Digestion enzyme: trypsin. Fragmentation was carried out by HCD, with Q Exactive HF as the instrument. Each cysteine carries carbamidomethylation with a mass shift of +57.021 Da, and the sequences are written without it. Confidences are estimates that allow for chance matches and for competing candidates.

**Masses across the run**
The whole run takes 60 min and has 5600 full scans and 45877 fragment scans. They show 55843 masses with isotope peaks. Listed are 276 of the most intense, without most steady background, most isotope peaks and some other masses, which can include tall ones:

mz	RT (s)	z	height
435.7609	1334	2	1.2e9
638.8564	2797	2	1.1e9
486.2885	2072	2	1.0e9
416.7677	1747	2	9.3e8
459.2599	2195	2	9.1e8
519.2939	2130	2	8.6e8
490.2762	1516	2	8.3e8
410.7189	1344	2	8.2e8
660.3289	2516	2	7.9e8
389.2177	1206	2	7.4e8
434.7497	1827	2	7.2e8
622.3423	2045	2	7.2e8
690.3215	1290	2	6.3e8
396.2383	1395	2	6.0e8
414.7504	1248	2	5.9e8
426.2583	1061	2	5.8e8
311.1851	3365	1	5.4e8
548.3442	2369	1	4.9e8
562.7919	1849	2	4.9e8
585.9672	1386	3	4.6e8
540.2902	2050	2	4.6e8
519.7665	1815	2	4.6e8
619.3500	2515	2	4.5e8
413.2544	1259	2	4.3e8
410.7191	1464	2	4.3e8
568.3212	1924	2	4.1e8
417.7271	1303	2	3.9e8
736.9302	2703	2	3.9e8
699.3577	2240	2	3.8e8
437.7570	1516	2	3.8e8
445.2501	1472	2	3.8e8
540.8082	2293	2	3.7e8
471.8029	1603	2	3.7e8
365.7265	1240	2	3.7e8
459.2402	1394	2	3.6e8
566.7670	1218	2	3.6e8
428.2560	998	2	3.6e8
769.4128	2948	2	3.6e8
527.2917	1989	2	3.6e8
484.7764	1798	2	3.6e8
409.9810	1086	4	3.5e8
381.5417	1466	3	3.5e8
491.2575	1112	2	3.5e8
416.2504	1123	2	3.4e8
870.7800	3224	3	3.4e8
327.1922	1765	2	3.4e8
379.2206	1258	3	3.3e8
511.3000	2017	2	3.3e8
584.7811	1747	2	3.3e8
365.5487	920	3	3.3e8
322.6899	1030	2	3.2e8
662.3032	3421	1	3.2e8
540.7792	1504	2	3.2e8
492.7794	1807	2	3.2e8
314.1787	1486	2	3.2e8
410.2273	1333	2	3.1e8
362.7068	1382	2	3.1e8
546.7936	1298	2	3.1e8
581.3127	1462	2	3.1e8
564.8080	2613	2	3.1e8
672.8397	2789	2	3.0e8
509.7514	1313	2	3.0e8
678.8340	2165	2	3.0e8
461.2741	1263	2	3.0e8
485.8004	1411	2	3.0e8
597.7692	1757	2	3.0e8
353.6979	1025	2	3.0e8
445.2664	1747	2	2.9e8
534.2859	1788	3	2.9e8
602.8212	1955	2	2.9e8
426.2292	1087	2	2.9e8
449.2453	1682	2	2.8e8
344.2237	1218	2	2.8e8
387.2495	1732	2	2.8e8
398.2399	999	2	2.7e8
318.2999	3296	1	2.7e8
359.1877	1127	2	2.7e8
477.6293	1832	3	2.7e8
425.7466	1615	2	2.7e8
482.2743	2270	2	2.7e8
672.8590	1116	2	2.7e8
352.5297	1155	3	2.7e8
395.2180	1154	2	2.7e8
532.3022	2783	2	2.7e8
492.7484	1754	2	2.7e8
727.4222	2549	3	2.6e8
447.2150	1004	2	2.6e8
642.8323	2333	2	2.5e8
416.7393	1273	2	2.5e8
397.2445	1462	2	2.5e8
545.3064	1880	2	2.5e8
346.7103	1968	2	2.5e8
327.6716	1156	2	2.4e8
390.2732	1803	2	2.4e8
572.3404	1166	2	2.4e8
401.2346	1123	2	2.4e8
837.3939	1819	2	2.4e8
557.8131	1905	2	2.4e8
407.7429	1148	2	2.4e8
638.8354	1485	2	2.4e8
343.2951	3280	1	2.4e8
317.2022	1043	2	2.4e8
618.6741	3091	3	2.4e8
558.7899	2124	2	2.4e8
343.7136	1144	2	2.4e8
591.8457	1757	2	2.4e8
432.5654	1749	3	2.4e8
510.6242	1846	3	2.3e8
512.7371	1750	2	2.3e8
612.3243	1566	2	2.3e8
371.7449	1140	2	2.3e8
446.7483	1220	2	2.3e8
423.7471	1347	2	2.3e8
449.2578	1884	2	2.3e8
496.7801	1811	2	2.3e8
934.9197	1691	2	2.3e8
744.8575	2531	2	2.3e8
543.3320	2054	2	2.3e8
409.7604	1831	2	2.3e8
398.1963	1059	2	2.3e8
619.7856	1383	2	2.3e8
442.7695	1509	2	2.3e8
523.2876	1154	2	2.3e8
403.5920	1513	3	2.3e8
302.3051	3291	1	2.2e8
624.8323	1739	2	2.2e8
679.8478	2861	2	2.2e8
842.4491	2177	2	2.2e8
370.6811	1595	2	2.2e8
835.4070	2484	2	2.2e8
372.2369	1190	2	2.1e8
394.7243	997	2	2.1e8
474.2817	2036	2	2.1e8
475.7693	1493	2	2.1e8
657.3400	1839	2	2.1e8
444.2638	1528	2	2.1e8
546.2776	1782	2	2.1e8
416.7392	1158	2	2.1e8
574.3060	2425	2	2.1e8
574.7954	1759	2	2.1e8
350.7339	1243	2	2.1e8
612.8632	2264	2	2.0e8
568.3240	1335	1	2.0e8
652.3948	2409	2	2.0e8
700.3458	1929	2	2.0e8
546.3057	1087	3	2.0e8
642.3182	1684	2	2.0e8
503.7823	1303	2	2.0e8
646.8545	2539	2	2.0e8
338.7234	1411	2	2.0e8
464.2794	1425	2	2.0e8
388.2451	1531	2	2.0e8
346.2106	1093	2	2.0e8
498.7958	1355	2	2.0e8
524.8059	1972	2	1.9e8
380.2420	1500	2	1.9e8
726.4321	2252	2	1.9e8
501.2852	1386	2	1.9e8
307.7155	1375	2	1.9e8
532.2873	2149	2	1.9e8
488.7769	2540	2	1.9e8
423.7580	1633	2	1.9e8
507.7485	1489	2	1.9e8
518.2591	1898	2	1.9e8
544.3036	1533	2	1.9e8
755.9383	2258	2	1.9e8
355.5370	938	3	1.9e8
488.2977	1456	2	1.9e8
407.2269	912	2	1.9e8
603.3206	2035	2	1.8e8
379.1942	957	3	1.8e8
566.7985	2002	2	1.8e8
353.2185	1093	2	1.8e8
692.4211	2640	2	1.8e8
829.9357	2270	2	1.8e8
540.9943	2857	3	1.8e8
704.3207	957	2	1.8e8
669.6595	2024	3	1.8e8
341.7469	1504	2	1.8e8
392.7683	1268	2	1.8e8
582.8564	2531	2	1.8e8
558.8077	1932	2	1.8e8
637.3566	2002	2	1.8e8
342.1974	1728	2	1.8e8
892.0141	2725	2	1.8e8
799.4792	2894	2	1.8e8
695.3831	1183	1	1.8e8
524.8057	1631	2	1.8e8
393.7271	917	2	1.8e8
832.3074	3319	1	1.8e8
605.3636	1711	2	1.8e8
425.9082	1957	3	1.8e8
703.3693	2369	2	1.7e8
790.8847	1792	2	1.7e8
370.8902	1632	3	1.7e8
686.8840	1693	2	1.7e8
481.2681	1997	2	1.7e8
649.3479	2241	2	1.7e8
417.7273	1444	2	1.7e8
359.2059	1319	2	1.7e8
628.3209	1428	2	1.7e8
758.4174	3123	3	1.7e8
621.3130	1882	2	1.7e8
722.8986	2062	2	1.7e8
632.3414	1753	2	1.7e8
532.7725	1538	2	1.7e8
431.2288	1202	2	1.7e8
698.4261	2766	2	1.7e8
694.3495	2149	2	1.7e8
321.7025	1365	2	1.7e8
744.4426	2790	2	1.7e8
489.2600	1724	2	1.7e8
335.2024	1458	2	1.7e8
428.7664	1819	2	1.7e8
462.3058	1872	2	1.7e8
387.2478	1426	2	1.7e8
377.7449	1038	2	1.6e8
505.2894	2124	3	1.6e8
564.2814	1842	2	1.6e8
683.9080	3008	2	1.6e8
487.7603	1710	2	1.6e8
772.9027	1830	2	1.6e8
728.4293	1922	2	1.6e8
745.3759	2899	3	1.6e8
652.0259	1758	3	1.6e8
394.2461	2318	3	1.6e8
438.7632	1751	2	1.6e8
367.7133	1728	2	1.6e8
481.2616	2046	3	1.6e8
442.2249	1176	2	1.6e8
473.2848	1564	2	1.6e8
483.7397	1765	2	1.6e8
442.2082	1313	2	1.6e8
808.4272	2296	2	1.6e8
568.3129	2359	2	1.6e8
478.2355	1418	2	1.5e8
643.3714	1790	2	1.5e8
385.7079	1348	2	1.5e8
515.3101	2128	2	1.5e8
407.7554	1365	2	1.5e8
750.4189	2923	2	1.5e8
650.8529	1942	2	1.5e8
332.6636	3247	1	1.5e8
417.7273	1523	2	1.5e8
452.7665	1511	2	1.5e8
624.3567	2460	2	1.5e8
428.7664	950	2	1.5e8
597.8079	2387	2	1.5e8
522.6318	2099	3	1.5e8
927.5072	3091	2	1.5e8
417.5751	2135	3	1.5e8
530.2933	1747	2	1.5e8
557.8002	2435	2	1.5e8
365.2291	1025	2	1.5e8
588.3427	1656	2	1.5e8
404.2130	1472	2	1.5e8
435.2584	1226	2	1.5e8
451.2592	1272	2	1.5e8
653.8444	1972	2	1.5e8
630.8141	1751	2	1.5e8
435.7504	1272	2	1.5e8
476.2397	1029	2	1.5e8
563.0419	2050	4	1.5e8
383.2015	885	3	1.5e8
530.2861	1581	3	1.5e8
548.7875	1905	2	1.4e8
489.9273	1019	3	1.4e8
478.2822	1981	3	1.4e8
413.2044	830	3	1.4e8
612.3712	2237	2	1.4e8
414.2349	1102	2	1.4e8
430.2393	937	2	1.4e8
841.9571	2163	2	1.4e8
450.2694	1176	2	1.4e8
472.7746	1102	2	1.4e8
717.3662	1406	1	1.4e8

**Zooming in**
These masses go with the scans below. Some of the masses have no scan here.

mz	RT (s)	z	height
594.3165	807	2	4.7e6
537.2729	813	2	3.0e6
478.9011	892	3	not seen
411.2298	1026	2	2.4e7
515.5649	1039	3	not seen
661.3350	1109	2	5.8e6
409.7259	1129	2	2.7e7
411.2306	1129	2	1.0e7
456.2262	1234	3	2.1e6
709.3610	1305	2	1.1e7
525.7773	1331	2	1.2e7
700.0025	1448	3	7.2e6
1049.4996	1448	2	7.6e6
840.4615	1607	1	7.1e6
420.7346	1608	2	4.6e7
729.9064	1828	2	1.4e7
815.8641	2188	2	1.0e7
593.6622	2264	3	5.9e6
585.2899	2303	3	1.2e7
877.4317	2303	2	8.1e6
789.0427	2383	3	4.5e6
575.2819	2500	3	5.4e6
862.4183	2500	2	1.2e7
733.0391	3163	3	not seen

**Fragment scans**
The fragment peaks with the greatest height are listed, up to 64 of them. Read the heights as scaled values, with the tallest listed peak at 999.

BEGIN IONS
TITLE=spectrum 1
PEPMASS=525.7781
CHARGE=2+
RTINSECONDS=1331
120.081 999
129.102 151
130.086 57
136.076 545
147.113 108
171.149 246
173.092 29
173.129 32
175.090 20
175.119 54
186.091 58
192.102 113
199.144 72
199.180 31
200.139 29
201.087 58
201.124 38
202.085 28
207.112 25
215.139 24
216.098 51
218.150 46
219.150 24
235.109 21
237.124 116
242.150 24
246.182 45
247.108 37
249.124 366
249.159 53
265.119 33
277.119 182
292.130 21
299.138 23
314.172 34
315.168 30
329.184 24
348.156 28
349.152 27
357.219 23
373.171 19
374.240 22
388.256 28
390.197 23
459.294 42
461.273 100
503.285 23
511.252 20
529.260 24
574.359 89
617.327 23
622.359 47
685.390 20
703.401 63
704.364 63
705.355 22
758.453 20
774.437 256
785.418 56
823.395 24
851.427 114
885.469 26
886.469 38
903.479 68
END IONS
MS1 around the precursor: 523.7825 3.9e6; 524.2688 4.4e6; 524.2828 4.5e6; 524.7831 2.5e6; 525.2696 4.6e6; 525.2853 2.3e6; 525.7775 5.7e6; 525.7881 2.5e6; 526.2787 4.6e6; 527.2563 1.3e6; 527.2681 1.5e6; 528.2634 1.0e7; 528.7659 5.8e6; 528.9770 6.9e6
Possible sequences:
* FEAELSQVK (confidence 0.99)
Annotated peaks: y1 +K = 147.11, y2 +V = 246.18, y3 +Q = 374.24, y4 +S = 461.27, y5 +L = 574.36, y6 +E = 703.40, y7 +A = 774.44, y8 +E = 903.48, b2 +FE = 277.12, b3 +A = 348.16, y1-H2O = 129.10, y1-NH3 = 130.09, y6-H2O = 685.39, y8-H2O = 885.47, a2 = 249.12, internal-EA-CO = 173.09, internal-LS-CO = 173.13, internal-EA = 201.09, internal-LS = 201.12, internal-SQ = 216.10, internal-AEL = 314.17, internal-SQV = 315.17, internal-LSQ = 329.18, Imm-F = 120.08
Further peaks fit a co-eluting peptide: VVFSNLQDK (2+), giving b2 = 199.14, y3 = 390.20, y4 = 503.29, y5 = 617.33, y7 = 851.43

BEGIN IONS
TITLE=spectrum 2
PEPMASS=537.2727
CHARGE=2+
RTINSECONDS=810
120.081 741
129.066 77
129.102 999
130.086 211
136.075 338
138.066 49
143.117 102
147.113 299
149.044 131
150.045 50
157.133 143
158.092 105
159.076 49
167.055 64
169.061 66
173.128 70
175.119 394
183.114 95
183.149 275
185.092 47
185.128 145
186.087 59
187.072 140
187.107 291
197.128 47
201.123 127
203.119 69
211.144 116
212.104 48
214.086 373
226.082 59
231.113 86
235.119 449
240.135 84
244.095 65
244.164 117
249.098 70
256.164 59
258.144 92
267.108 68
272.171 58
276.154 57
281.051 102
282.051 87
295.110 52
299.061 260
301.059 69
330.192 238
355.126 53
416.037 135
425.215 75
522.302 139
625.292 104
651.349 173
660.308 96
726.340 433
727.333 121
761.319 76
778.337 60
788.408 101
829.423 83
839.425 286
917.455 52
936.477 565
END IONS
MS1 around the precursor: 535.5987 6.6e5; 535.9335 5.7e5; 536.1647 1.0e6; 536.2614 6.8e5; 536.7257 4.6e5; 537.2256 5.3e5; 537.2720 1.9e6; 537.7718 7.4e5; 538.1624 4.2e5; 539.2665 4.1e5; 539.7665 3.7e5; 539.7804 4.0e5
Possible sequences:
* HPLTAEYSR (confidence 0.99)
Annotated peaks: y1 +R = 175.12, y3 +YS = 425.22, y5 +AE = 625.29, y6 +T = 726.34, y7 +L = 839.43, y8 +P = 936.48, b2 +HP = 235.12, y1-NH3 = 158.09, b3-H2O = 330.19, Imm-Y = 136.08

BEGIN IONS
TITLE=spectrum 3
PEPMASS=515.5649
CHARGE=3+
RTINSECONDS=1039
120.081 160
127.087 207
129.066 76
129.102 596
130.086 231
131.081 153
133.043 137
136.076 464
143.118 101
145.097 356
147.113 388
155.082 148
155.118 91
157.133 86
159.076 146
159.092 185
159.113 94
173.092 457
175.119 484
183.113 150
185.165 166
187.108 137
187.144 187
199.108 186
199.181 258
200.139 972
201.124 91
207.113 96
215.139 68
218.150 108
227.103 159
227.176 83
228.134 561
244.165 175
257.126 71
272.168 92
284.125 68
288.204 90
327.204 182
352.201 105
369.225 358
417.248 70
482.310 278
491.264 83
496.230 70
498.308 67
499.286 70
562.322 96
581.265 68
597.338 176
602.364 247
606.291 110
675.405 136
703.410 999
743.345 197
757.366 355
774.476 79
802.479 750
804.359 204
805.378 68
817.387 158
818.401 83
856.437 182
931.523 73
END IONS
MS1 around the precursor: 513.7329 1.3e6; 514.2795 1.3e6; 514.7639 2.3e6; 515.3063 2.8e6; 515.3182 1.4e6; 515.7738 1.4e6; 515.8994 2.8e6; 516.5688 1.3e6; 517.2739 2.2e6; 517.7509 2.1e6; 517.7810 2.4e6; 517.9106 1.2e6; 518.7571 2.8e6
Possible sequences:
* TGPEGSCIHDGTWK (confidence 0.90)
Annotated peaks: y1 +K = 147.11, y4 +GTW = 491.26, y5 +D = 606.29, y6 +H = 743.35, y7 +I = 856.44, b2 +TG = 159.08, y1-H2O = 129.10, y1-NH3 = 130.09, a2 = 131.08, a3 = 228.13, Imm-C(cam) = 133.04, Imm-W = 159.09
Further peaks fit a co-eluting peptide: TAVCDIPPR (2+), giving b2 = 173.09, y1 = 175.12, y3 = 369.23, y4 = 482.31, y5 = 597.34, y6 = 757.37

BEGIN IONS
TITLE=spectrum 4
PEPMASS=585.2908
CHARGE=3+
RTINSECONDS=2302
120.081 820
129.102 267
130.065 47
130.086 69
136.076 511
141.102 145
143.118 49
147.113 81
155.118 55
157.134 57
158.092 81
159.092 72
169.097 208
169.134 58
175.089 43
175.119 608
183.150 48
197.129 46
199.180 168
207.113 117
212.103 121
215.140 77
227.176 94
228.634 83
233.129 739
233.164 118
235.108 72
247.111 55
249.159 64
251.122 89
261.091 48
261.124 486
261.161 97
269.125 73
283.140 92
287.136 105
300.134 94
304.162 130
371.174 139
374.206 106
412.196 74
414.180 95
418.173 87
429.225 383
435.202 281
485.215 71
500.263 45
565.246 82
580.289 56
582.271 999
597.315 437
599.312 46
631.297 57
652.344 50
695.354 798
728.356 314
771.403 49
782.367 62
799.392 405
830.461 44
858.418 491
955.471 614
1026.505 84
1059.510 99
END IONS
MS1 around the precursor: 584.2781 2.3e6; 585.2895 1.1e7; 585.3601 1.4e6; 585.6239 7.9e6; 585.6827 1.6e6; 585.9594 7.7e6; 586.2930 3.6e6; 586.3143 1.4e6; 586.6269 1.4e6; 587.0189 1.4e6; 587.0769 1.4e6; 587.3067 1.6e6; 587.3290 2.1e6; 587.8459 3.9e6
Possible sequences:
* KWNPAMAPYIFMER (confidence 0.99)
Annotated peaks: y1 +R = 175.12, y2 +E = 304.16, y3 +M = 435.20, y4 +F = 582.27, y5 +I = 695.35, y6 +Y = 858.42, y7 +P = 955.47, y8 +A = 1026.51, b2++ +KW = 158.09, b3 +N = 429.23, b5 +PA = 597.32, b6 +M = 728.36, b7 +A = 799.39, b9 +PY = 1059.51, y2-NH3 = 287.14, y3-NH3 = 418.17, y4-NH3 = 565.25, b3-NH3 = 412.20, b5-NH3 = 580.29, b7-NH3 = 782.37, a7 = 771.40, internal-PA-CO = 141.10, internal-PA = 169.10, internal-NP = 212.10, internal-PY-CO = 233.13, internal-IF-CO = 233.16, internal-ME = 261.09, internal-PY = 261.12, internal-IF = 261.16, internal-NPA = 283.14, internal-PAMA = 371.17, internal-PYI = 374.21, internal-NPAM = 414.18, Imm-F = 120.08, Imm-Y = 136.08, Imm-W = 159.09

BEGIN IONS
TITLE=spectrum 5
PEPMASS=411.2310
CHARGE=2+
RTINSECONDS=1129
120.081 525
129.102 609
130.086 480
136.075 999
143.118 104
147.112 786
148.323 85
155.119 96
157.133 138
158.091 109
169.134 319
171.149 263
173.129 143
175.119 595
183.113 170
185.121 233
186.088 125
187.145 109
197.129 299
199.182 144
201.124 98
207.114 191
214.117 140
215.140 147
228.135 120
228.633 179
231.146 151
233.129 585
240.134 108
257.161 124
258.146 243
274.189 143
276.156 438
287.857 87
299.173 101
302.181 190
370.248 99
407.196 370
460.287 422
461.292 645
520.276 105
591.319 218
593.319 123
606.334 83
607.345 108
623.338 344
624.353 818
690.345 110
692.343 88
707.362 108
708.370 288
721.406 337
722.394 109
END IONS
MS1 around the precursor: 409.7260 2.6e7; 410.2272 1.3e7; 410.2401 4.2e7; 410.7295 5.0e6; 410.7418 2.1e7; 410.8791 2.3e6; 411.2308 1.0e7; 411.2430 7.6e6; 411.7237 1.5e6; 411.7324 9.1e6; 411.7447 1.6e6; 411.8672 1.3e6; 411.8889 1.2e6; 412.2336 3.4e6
Possible sequences:
* LNALMEK isolated at M+3 (confidence 0.98)
Annotated peaks: y1 +K = 147.11, y2 +E = 276.16, y3 +M = 407.20, y4 +L = 520.28, y5 +A = 591.32, b2 +LN = 228.14, b3 +A = 299.17, y1-H2O = 129.10, y1-NH3 = 130.09, y2-H2O = 258.15

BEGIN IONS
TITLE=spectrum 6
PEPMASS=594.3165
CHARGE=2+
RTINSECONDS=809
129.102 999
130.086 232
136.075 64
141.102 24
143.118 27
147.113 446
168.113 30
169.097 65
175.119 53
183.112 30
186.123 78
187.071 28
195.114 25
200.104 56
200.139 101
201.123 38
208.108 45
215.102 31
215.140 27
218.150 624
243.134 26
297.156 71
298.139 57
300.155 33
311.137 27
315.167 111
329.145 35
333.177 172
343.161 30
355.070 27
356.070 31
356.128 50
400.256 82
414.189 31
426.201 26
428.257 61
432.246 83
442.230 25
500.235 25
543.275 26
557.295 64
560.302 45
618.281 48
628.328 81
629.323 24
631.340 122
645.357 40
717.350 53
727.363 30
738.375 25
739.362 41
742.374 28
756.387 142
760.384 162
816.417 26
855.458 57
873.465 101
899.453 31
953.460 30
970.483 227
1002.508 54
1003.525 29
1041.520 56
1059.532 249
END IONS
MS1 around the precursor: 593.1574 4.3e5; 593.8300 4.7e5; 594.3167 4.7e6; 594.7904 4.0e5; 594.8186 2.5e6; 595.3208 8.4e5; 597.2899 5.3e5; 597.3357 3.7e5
Possible sequences: not identified

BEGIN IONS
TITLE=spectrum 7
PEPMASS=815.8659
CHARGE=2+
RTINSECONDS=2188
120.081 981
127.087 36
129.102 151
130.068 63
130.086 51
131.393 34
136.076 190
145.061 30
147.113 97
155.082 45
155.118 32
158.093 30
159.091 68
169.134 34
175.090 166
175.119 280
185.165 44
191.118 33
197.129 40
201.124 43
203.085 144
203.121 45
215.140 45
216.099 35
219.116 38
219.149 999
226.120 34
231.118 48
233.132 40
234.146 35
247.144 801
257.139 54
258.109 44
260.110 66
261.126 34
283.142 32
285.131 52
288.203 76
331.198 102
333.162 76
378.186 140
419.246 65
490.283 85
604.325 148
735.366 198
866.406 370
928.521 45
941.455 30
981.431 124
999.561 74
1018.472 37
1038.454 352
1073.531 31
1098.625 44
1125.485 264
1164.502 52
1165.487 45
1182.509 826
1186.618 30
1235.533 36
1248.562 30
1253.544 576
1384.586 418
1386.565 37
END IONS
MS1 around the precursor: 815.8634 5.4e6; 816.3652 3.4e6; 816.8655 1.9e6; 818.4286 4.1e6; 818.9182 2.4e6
Possible sequences:
* FVMAGSGDMMNAMIR (confidence 0.99)
Annotated peaks: y1 +R = 175.12, y2 +I = 288.20, y3 +M = 419.25, y4 +A = 490.28, y5 +N = 604.33, y6 +M = 735.37, y7 +M = 866.41, y8 +D = 981.43, y9 +G = 1038.45, y10 +S = 1125.49, y11 +G = 1182.51, y12 +A = 1253.54, y13 +M = 1384.59, b2 +FV = 247.14, b3 +M = 378.19, y1-NH3 = 158.09, y11-H2O = 1164.50, y11-NH3 = 1165.49, y12-H2O = 1235.53, a2 = 219.15, internal-GS = 145.06, internal-MA-CO = 175.09, internal-MA = 203.09, internal-VM-CO = 203.12, internal-AGS = 216.10, internal-VM = 231.12, Imm-F = 120.08

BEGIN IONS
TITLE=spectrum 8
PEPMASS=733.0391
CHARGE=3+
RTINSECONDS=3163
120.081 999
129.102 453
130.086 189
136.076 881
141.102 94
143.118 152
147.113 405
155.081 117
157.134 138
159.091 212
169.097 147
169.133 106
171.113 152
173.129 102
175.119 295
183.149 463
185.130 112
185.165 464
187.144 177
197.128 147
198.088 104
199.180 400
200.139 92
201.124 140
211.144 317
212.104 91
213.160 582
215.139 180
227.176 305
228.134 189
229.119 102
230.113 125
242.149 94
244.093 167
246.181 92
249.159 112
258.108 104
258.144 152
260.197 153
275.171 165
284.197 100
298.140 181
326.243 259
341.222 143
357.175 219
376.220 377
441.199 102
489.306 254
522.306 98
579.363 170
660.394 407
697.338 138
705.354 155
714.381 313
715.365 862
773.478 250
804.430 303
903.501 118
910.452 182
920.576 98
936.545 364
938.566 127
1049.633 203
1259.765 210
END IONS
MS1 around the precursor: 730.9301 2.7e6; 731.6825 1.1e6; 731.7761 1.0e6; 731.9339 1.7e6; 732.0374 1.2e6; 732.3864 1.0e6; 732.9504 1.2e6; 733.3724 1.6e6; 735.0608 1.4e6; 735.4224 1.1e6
Possible sequences:
* IIGIDGDFFANMVVDAAMAVK (confidence 0.90)
Annotated peaks: y1 +K = 147.11, y2 +V = 246.18, y7 = 705.35, y8 +V = 804.43, y9 +V = 903.50, b2 +II = 227.18, b3 +G = 284.20, y1-H2O = 129.10, y1-NH3 = 130.09, a2 = 199.18, internal-DAA = 258.11, internal-VDAA = 357.18, Imm-F = 120.08

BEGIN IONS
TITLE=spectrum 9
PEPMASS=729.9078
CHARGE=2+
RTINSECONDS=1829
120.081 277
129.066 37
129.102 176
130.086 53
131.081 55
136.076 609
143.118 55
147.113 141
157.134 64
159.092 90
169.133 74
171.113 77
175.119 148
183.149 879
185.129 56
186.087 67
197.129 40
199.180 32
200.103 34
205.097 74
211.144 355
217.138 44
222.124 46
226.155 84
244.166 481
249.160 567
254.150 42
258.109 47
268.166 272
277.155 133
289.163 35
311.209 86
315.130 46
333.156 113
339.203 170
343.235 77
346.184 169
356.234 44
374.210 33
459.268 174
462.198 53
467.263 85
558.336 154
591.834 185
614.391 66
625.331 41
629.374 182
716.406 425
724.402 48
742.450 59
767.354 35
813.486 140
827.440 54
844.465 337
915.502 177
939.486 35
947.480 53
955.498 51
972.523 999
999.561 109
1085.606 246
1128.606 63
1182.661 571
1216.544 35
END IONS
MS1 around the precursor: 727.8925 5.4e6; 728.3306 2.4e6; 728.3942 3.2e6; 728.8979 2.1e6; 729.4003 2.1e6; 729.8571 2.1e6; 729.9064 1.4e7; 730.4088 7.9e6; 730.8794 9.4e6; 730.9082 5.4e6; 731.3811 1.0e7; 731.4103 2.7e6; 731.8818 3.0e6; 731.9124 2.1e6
Possible sequences:
* YIPLGAQSAVLGGGR (confidence 0.99)
Annotated peaks: y1 +R = 175.12, y3 +GG = 289.16, y4 +G = 346.18, y5 +L = 459.27, y6 +V = 558.34, y7 +A = 629.37, y8 +S = 716.41, y9 +Q = 844.47, y10 +A = 915.50, y11 +G = 972.52, y12 +L = 1085.61, y13 +P = 1182.66, y13++ = 591.83, b2 +YI = 277.16, b3 +P = 374.21, y9-NH3 = 827.44, y11-NH3 = 955.50, a2 = 249.16, internal-GA = 129.07, internal-LG-CO = 143.12, internal-LG = 171.11, internal-IP-CO = 183.15, internal-AQ = 200.10, internal-IP = 211.14, internal-PLG = 268.17, internal-PLGA = 339.20, internal-PLGAQ = 467.26, Imm-Y = 136.08

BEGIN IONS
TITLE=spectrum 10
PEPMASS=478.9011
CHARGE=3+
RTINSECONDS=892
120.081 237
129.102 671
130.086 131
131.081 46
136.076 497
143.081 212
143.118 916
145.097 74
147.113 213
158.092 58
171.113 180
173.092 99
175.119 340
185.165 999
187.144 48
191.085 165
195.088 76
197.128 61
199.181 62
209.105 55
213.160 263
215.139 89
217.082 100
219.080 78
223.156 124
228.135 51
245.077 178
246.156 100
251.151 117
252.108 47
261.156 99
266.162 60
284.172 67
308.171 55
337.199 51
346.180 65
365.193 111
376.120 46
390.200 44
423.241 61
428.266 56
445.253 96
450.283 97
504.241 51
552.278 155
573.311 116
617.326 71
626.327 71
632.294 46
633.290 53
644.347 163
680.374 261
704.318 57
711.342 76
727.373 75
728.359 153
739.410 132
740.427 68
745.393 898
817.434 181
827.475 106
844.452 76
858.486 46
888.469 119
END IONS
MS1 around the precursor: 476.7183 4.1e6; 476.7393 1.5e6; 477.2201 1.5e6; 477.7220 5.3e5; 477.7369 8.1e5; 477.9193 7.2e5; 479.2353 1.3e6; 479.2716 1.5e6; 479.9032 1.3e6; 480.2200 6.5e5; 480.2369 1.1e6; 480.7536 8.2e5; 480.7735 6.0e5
Possible sequences:
* AVDEMAHKETFR isolated at M+1 (confidence 0.99)
Annotated peaks: y1 +R = 175.12, y4 +ETF = 552.28, y5 +K = 680.37, y6 +H = 817.43, y7 +A = 888.47, y10++ +DEM = 632.29, b2 +AV = 171.11, y1-NH3 = 158.09, a2 = 143.12, internal-AHK = 337.20, internal-DEM = 376.12, Imm-F = 120.08

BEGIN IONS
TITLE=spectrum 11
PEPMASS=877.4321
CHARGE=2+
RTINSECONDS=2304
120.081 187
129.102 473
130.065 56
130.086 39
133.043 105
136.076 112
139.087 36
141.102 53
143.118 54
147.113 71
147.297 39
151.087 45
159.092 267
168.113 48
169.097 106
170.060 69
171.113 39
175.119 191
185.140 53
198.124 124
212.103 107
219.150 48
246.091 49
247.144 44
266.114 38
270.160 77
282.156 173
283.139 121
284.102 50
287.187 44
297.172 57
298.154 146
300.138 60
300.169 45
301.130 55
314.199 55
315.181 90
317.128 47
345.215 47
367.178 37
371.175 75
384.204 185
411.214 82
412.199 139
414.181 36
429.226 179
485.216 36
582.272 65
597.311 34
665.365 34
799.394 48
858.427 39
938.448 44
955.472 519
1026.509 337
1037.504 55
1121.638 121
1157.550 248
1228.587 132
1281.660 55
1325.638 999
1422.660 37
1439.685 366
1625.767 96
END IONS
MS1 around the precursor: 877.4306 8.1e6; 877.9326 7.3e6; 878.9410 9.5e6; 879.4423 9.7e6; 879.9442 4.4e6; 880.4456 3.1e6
Same neutral mass as scan 4, at another charge and at about the same time. The peaks in common include that scan's b3, b5, b7, y1, y4, y6, y7 and y8.
Possible sequences:
* KWNPAMAPYIFMER (confidence 0.99)
Annotated peaks: y1 +R = 175.12, y4 +FME = 582.27, y6 +YI = 858.43, y7 +P = 955.47, y8 +A = 1026.51, y9 +M = 1157.55, y10 +A = 1228.59, y11 +P = 1325.64, y12 +N = 1439.69, y13 +W = 1625.77, b2 +KW = 315.18, b3 +N = 429.23, b5 +PA = 597.31, b7 +MA = 799.39, y7-NH3 = 938.45, y12-NH3 = 1422.66, b2-H2O = 297.17, b2-NH3 = 298.15, b3-H2O = 411.21, b3-NH3 = 412.20, a2 = 287.19, internal-PA-CO = 141.10, internal-PA = 169.10, internal-NP = 212.10, internal-NPA = 283.14, internal-PAM = 300.14, internal-WN = 301.13, internal-PAMA = 371.18, internal-NPAM = 414.18, Imm-F = 120.08, Imm-Y = 136.08, Imm-W = 159.09

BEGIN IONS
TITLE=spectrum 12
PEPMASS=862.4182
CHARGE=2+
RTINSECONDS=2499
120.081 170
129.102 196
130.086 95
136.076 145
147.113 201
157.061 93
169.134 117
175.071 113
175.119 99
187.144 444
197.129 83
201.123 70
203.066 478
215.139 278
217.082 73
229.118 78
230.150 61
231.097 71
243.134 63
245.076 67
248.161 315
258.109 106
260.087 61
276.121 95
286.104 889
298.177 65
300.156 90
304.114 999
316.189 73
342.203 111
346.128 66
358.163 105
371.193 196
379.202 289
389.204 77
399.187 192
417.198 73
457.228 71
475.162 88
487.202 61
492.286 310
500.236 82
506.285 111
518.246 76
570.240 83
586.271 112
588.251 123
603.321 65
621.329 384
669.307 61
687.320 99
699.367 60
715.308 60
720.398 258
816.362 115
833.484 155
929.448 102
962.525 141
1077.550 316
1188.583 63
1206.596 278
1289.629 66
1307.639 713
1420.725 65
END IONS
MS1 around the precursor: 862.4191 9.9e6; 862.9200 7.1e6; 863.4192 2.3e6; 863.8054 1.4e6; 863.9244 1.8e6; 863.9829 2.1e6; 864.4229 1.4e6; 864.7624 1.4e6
Possible sequences:
* SDTITEDELVELMTK (confidence 0.99)
Annotated peaks: y1 +K = 147.11, y2 +T = 248.16, y3 +M = 379.20, y4 +L = 492.29, y5 +E = 621.33, y6 +V = 720.40, y7 +L = 833.48, y8 +E = 962.53, y9 +D = 1077.55, y10 +E = 1206.60, y11 +T = 1307.64, y12 +I = 1420.73, b2 +SD = 203.07, b3 +T = 304.11, b4 +I = 417.20, b5 +T = 518.25, y1-H2O = 129.10, y1-NH3 = 130.09, y2-H2O = 230.15, y5-H2O = 603.32, y10-H2O = 1188.58, y11-H2O = 1289.63, b3-H2O = 286.10, b4-H2O = 399.19, b5-H2O = 500.24, a2 = 175.07, a3 = 276.12, a4 = 389.20, internal-TI-CO = 187.14, internal-TI-H2O = 197.13, internal-VE-CO = 201.12, internal-TI = 215.14, internal-DT = 217.08, internal-VE = 229.12, internal-TE = 231.10, internal-EL = 243.13, internal-ED = 245.08, internal-TIT-H2O = 298.18, internal-TIT = 316.19, internal-ELV = 342.20, internal-TED = 346.13, internal-DEL = 358.16, internal-DELV = 457.23, internal-EDEL = 487.20

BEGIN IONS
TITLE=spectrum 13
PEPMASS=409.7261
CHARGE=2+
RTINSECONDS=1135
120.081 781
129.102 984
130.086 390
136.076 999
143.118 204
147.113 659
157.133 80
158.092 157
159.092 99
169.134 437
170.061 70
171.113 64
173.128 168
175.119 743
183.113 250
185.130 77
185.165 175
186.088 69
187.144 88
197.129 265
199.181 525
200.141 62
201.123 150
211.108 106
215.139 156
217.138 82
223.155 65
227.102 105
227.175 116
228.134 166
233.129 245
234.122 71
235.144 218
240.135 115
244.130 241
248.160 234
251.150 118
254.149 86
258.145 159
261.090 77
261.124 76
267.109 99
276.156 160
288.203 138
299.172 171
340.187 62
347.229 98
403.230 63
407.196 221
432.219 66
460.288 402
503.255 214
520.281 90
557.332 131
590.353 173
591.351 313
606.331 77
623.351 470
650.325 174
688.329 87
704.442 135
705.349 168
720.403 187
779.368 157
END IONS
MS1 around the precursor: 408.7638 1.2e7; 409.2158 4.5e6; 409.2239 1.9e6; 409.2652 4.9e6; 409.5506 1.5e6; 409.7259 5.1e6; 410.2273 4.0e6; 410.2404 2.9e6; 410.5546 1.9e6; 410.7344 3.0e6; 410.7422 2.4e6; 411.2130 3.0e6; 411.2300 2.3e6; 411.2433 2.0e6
Possible sequences:
* LNALMEK (confidence 0.95)
Annotated peaks: y1 +K = 147.11, y2 +E = 276.16, y3 +M = 407.20, y4 +L = 520.28, b2 +LN = 228.13, b3 +A = 299.17, y1-H2O = 129.10, y1-NH3 = 130.09, y2-H2O = 258.15, y4-NH3 = 503.26, y6-NH3 = 688.33, b2-NH3 = 211.11, a2 = 200.14

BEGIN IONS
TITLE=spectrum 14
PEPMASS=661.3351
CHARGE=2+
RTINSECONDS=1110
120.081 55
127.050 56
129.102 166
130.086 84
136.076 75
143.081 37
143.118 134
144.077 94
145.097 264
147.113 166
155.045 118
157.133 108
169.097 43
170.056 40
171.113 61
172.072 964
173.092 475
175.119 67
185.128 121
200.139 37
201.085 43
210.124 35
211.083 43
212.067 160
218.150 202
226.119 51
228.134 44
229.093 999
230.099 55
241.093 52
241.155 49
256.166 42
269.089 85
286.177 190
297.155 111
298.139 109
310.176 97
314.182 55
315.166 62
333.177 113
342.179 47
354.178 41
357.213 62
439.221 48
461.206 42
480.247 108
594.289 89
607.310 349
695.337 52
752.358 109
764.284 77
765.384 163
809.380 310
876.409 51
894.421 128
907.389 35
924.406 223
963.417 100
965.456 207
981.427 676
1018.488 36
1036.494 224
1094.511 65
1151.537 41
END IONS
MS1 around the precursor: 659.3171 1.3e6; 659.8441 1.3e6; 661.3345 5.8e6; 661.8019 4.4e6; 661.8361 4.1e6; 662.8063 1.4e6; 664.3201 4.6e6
Possible sequences:
* TAIAAEGTPAEYK (confidence 0.99)
Annotated peaks: y1 +K = 147.11, y2 +Y = 310.18, y3 +E = 439.22, y5 +PA = 607.31, y7 +GT = 765.38, y8 +E = 894.42, y9 +A = 965.46, y10 +A = 1036.49, b2 +TA = 173.09, b3 +I = 286.18, b4 +A = 357.21, y1-H2O = 129.10, y1-NH3 = 130.09, y8-H2O = 876.41, y10-H2O = 1018.49, a2 = 145.10, internal-AIA = 256.17, internal-PAE = 298.14, internal-PAEY = 461.21, Imm-Y = 136.08

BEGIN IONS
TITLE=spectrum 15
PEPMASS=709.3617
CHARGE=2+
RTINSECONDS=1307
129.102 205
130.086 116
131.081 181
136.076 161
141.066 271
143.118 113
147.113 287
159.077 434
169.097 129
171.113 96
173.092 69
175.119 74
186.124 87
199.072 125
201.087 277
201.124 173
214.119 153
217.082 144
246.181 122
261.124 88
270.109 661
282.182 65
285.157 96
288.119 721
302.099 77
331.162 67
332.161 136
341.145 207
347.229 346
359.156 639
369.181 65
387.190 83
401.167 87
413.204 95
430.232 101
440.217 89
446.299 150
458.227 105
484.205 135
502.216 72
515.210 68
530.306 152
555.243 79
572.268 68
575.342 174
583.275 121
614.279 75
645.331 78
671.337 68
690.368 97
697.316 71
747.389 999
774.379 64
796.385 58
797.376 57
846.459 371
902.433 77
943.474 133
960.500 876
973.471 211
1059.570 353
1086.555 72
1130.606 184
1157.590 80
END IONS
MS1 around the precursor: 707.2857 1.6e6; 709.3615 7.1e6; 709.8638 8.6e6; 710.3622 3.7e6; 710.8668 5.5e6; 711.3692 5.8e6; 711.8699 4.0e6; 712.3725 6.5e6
Possible sequences:
* ASEAVNVGDEVTVK (confidence 0.99)
Annotated peaks: y1 +K = 147.11, y2 +V = 246.18, y3 +T = 347.23, y4 +V = 446.30, y5 +E = 575.34, y6 +D = 690.37, y7 +G = 747.39, y8 +V = 846.46, y9 +N = 960.50, y10 +V = 1059.57, y11 +A = 1130.61, b2 +AS = 159.08, b3 +E = 288.12, b4 +A = 359.16, b5 +V = 458.23, b6 +N = 572.27, b7 +V = 671.34, y1-H2O = 129.10, y1-NH3 = 130.09, y9-NH3 = 943.47, b2-H2O = 141.07, b3-H2O = 270.11, b4-H2O = 341.15, b5-H2O = 440.22, b6-NH3 = 555.24, a2 = 131.08, a4 = 331.16, a5 = 430.23, internal-AV-CO = 143.12, internal-AV = 171.11, internal-EA-CO = 173.09, internal-VN-CO = 186.12, internal-SE-H2O = 199.07, internal-EA = 201.09, internal-VT = 201.12, internal-VN = 214.12, internal-SE = 217.08, internal-AVN = 285.16, internal-GDE = 302.10, internal-SEAV = 387.19, internal-VGDE = 401.17

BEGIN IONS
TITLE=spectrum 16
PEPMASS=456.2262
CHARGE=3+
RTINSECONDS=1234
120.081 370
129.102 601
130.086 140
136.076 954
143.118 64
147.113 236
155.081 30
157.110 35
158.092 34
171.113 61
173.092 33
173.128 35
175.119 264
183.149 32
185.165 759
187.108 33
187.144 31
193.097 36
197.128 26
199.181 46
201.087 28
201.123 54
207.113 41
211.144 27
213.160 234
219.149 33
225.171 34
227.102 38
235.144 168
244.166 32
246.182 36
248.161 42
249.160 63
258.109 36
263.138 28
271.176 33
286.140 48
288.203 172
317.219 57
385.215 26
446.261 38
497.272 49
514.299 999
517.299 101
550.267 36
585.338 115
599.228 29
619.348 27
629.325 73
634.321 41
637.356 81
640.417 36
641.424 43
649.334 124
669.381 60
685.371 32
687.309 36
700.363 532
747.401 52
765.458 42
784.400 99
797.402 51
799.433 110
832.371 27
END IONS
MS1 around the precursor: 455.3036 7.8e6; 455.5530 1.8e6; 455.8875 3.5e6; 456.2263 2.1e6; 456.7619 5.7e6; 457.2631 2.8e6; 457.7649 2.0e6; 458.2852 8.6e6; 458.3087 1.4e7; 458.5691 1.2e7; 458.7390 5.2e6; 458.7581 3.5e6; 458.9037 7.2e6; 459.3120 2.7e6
Possible sequences:
* KWEEGGYAEGLK (confidence 0.99)
Annotated peaks: y1 +K = 147.11, y3 +GL = 317.22, y4 +E = 446.26, y5 +A = 517.30, b2++ +KW = 158.09, b6 = 687.31, y1-H2O = 129.10, y1-NH3 = 130.09, internal-AEG = 258.11, Imm-Y = 136.08

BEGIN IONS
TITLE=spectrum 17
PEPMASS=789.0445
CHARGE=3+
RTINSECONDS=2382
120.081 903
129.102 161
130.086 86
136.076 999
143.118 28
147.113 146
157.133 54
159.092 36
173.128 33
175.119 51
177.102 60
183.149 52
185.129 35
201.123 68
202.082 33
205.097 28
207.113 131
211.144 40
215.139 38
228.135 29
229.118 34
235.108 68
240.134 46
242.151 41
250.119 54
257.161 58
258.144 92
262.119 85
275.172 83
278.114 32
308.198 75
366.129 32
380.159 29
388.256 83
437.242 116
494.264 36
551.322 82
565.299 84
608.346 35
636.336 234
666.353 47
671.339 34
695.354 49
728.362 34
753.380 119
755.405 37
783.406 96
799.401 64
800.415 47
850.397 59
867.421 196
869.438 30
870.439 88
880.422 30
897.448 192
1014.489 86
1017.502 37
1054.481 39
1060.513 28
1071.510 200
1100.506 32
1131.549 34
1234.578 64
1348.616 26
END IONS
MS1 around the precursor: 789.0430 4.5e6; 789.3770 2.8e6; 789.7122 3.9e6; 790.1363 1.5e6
Possible sequences:
* YAPPLEGAAFNYGFNSDYLQK (confidence 0.99)
Annotated peaks: y1 +K = 147.11, y2 +Q = 275.17, y3 +L = 388.26, y4 +Y = 551.32, y6 +SD = 753.38, y7 +N = 867.42, y8 +F = 1014.49, y9 +G = 1071.51, y10 +Y = 1234.58, y11 +N = 1348.62, b2 +YA = 235.11, b6 = 671.34, b7 +G = 728.36, b8 +A = 799.40, b9 +A = 870.44, b10 +F = 1017.50, b11 +N = 1131.55, y1-H2O = 129.10, y1-NH3 = 130.09, y2-H2O = 257.16, y2-NH3 = 258.14, y7-NH3 = 850.40, y9-NH3 = 1054.48, a2 = 207.11, internal-GF-CO = 177.10, internal-PL-CO = 183.15, internal-NS = 202.08, internal-GF = 205.10, internal-PL = 211.14, internal-LQ = 242.15, internal-NY-CO = 250.12, internal-FN = 262.12, internal-NY = 278.11, internal-PPL = 308.20, internal-SDY = 366.13, internal-PPLE = 437.24, internal-PPLEG = 494.26, internal-PPLEGA = 565.30, Imm-F = 120.08, Imm-Y = 136.08

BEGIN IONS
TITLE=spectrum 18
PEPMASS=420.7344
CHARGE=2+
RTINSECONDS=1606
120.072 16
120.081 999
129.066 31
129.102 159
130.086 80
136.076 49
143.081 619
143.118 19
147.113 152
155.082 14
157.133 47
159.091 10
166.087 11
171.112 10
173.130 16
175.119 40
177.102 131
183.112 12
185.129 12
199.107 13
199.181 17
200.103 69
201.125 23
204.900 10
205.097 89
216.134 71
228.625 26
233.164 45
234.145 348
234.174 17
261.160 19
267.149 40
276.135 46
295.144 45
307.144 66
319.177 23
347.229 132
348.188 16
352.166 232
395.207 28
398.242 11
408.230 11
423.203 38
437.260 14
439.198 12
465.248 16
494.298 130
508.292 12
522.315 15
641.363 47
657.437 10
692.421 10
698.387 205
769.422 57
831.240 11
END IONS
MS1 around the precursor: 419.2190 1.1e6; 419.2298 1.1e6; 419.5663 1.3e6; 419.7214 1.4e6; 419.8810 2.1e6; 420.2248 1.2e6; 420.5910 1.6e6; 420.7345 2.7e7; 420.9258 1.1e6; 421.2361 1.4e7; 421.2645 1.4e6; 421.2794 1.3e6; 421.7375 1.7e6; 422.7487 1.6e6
Possible sequences:
* AAGFFISK (confidence 0.99)
Annotated peaks: y1 +K = 147.11, y2 +S = 234.15, y3 +I = 347.23, y4 +F = 494.30, y5 +F = 641.36, y6 +G = 698.39, y7 +A = 769.42, b2 +AA = 143.08, b3 +G = 200.10, y1-H2O = 129.10, y1-NH3 = 130.09, y2-H2O = 216.13, internal-AG = 129.07, internal-IS-CO = 173.13, internal-GF-CO = 177.10, internal-IS-H2O = 183.11, internal-IS = 201.13, internal-GF = 205.10, internal-FI-CO = 233.16, internal-FI = 261.16, internal-FF-CO = 267.15, internal-AGF = 276.14, internal-FF = 295.14, internal-GFF = 352.17, internal-FFI = 408.23, internal-AGFF = 423.20, internal-GFFI = 465.25, Imm-F = 120.08

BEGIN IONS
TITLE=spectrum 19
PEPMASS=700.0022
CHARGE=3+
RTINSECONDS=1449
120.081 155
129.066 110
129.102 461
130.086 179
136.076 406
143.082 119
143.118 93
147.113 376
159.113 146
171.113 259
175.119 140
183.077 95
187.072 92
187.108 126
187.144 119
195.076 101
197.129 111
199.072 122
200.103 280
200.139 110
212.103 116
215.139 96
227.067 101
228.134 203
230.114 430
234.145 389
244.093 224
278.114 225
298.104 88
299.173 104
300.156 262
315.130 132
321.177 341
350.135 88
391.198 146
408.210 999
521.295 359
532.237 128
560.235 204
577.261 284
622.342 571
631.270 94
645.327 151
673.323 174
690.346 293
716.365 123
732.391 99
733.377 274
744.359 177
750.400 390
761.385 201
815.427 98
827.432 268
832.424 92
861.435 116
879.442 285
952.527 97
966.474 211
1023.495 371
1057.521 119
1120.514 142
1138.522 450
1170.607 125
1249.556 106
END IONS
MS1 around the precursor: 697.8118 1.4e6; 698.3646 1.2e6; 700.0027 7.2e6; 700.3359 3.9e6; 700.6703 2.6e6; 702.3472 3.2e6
Possible sequences:
* LGEYNLAAQDGSEQTISSSK (confidence 0.99)
Annotated peaks: y1 +K = 147.11, y2 +S = 234.15, y3 +S = 321.18, y4 +S = 408.21, y5 +I = 521.30, y6 +T = 622.34, y7 +Q = 750.40, y8 +E = 879.44, y9 +S = 966.47, y10 +G = 1023.50, y11 +D = 1138.52, b2 +LG = 171.11, b3 +E = 300.16, b5 +YN = 577.26, b6 +L = 690.35, b7 +A = 761.39, b8 +A = 832.42, y1-H2O = 129.10, y1-NH3 = 130.09, y7-H2O = 732.39, y7-NH3 = 733.38, y8-H2O = 861.44, y11-H2O = 1120.51, y12-NH3 = 1249.56, b5-NH3 = 560.24, b6-NH3 = 673.32, b7-NH3 = 744.36, a2 = 143.12, internal-AA = 143.08, internal-GE = 187.07, internal-TI-CO = 187.14, internal-TI-H2O = 197.13, internal-AQ = 200.10, internal-NL-CO = 200.14, internal-QT-H2O = 212.10, internal-TI = 215.14, internal-NL = 228.13, internal-QT = 230.11, internal-QD = 244.09, internal-YN = 278.11, internal-NLA = 299.17, internal-AQD = 315.13, internal-GEY = 350.14, internal-YNL = 391.20, Imm-Y = 136.08

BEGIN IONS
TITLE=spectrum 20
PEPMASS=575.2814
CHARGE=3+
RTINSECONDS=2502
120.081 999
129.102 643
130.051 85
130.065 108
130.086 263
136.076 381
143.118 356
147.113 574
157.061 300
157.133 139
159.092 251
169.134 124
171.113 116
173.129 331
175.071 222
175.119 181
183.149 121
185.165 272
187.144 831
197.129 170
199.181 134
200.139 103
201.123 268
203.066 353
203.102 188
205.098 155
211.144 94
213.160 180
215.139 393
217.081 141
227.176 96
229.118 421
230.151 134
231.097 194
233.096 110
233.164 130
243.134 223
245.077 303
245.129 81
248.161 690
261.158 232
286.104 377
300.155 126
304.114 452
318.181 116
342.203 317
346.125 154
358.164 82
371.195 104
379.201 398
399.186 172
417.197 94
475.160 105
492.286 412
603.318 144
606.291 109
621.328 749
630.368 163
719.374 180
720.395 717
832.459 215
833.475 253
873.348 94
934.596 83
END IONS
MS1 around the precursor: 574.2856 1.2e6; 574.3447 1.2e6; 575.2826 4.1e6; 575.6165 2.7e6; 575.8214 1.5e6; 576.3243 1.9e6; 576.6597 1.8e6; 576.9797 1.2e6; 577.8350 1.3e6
The same neutral mass as scan 12, in a different charge state and at about the same time. Recurring here: that scan's b4, y1, y2, y3, y4, y5, y6 and y7.
Possible sequences:
* SDTITEDELVELMTK (confidence 0.99)
Annotated peaks: y1 +K = 147.11, y2 +T = 248.16, y3 +M = 379.20, y4 +L = 492.29, y5 +E = 621.33, y6 +V = 720.40, y7 +L = 833.48, b2 +SD = 203.07, b3 +T = 304.11, b4 +I = 417.20, y1-H2O = 129.10, y1-NH3 = 130.09, y2-H2O = 230.15, y5-H2O = 603.32, b3-H2O = 286.10, b4-H2O = 399.19, b8-H2O = 873.35, a2 = 175.07, internal-ELV = 342.20, internal-TED = 346.13, internal-DEL = 358.16

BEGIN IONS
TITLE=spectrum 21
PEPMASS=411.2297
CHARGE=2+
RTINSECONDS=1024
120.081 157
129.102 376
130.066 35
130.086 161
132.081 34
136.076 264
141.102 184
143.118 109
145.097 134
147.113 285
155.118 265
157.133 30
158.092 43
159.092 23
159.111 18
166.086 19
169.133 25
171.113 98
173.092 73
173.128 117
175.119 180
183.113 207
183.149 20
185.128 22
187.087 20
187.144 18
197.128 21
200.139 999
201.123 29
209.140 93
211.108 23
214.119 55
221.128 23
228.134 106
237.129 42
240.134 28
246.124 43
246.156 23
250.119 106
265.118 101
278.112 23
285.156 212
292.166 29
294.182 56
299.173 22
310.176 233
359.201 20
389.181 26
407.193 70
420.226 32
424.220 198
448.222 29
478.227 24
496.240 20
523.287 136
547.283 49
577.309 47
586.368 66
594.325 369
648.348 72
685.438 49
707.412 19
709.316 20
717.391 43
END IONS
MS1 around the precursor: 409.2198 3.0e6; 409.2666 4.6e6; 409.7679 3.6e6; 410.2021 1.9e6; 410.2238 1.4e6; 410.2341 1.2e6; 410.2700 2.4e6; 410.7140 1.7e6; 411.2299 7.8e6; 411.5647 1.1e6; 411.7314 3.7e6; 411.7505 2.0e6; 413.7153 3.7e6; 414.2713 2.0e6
Possible sequences:
* NIAVNYK (confidence 0.99)
Annotated peaks: y1 +K = 147.11, y2 +Y = 310.18, y3 +N = 424.22, y4 +V = 523.29, y5 +A = 594.33, y6 +I = 707.41, b2 +NI = 228.13, b3 +A = 299.17, y1-H2O = 129.10, y1-NH3 = 130.09, y2-H2O = 292.17, y3-NH3 = 407.19, b2-NH3 = 211.11, a2 = 200.14, internal-AV-CO = 143.12, internal-IA-CO = 157.13, internal-AV = 171.11, internal-IA = 185.13, internal-VN = 214.12, internal-NY-CO = 250.12, internal-NY = 278.11, internal-AVN = 285.16, internal-AVNY = 448.22, Imm-Y = 136.08

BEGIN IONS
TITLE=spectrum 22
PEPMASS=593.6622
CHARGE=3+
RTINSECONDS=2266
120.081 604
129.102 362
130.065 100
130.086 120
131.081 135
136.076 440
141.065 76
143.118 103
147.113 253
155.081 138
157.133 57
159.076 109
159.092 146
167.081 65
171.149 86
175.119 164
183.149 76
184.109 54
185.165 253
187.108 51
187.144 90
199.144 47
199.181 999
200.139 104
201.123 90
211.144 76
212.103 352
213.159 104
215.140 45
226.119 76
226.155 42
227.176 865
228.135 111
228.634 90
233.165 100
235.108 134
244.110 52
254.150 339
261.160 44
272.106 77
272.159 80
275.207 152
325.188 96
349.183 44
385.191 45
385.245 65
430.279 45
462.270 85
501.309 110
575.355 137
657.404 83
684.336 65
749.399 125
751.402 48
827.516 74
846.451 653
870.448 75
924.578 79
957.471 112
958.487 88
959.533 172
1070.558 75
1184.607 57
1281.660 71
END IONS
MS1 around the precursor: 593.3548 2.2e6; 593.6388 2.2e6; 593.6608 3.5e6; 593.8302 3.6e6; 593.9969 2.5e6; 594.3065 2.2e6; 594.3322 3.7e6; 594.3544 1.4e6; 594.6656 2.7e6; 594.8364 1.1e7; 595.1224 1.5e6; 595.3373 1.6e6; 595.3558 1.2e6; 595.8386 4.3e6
Possible sequences:
* GTILIPNLSSVMYDKK (confidence 0.99)
Annotated peaks: y1 +K = 147.11, y2 +K = 275.21, y5 +MYD = 684.34, y7 +SV = 870.45, y8 +S = 957.47, y9 +L = 1070.56, y10 +N = 1184.61, y11 +P = 1281.66, b2 +GT = 159.08, b3 +I = 272.16, b4 +L = 385.25, y1-H2O = 129.10, y1-NH3 = 130.09, y3-NH3++ = 187.11, b2-H2O = 141.07, b3-H2O = 254.15, a2 = 131.08, internal-IPN = 325.19, Imm-Y = 136.08

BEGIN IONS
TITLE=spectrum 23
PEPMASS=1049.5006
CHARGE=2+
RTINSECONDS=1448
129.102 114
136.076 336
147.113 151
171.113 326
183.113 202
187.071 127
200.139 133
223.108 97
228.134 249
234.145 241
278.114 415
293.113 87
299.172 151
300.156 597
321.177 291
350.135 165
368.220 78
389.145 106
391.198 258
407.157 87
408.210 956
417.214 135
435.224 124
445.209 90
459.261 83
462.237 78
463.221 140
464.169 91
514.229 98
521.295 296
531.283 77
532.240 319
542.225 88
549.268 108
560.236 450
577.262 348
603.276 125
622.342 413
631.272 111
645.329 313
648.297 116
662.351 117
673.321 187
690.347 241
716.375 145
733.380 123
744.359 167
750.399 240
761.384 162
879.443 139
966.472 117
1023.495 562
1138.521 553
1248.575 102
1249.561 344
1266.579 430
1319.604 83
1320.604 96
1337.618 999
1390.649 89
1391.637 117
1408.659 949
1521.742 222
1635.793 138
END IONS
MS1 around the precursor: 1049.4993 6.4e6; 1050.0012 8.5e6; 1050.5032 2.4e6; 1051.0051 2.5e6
Same neutral mass as scan 19, at another charge and at about the same time. The peaks in common include scan 19's y4, y5, y6, y7, y8, y9, y10 and y11.
Possible sequences:
* LGEYNLAAQDGSEQTISSSK (confidence 0.99)
Annotated peaks: y1 +K = 147.11, y2 +S = 234.15, y3 +S = 321.18, y4 +S = 408.21, y5 +I = 521.30, y6 +T = 622.34, y7 +Q = 750.40, y8 +E = 879.44, y9 +S = 966.47, y10 +G = 1023.50, y11 +D = 1138.52, y12 +Q = 1266.58, y13 +A = 1337.62, y14 +A = 1408.66, y15 +L = 1521.74, y16 +N = 1635.79, b2 +LG = 171.11, b3 +E = 300.16, b4 +Y = 463.22, b5 +N = 577.26, b6 +L = 690.35, b7 +A = 761.38, y1-H2O = 129.10, y7-NH3 = 733.38, y12-H2O = 1248.58, y12-NH3 = 1249.56, y13-H2O = 1319.60, y13-NH3 = 1320.60, y14-H2O = 1390.65, y14-NH3 = 1391.64, b4-H2O = 445.21, b5-NH3 = 560.24, b6-NH3 = 673.32, b7-NH3 = 744.36, a4 = 435.22, a5 = 549.27, a6 = 662.35, internal-GE = 187.07, internal-NL-CO = 200.14, internal-NL = 228.13, internal-YN = 278.11, internal-EY = 293.11, internal-NLA = 299.17, internal-GEY = 350.14, internal-EYN-H2O = 389.15, internal-YNL = 391.20, internal-EYN = 407.16, internal-YNLA = 462.24, Imm-Y = 136.08

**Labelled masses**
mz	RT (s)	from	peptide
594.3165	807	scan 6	unassigned
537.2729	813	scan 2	HPLTAEYSR
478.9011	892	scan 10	AVDEMAHKETFR isolated at M+1
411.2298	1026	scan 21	NIAVNYK
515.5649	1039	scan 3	TGPEGSCIHDGTWK
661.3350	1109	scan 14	TAIAAEGTPAEYK
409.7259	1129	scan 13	LNALMEK
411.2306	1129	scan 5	LNALMEK isolated at M+3
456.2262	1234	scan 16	KWEEGGYAEGLK
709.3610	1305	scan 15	ASEAVNVGDEVTVK
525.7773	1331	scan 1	FEAELSQVK
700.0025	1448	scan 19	LGEYNLAAQDGSEQTISSSK
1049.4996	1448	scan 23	LGEYNLAAQDGSEQTISSSK
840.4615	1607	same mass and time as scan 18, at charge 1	AAGFFISK
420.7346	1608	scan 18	AAGFFISK
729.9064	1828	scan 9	YIPLGAQSAVLGGGR
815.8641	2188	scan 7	FVMAGSGDMMNAMIR
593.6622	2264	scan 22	GTILIPNLSSVMYDKK
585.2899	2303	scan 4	KWNPAMAPYIFMER
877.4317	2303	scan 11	KWNPAMAPYIFMER
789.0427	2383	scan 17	YAPPLEGAAFNYGFNSDYLQK
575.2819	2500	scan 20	SDTITEDELVELMTK
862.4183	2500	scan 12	SDTITEDELVELMTK
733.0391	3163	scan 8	IIGIDGDFFANMVVDAAMAVK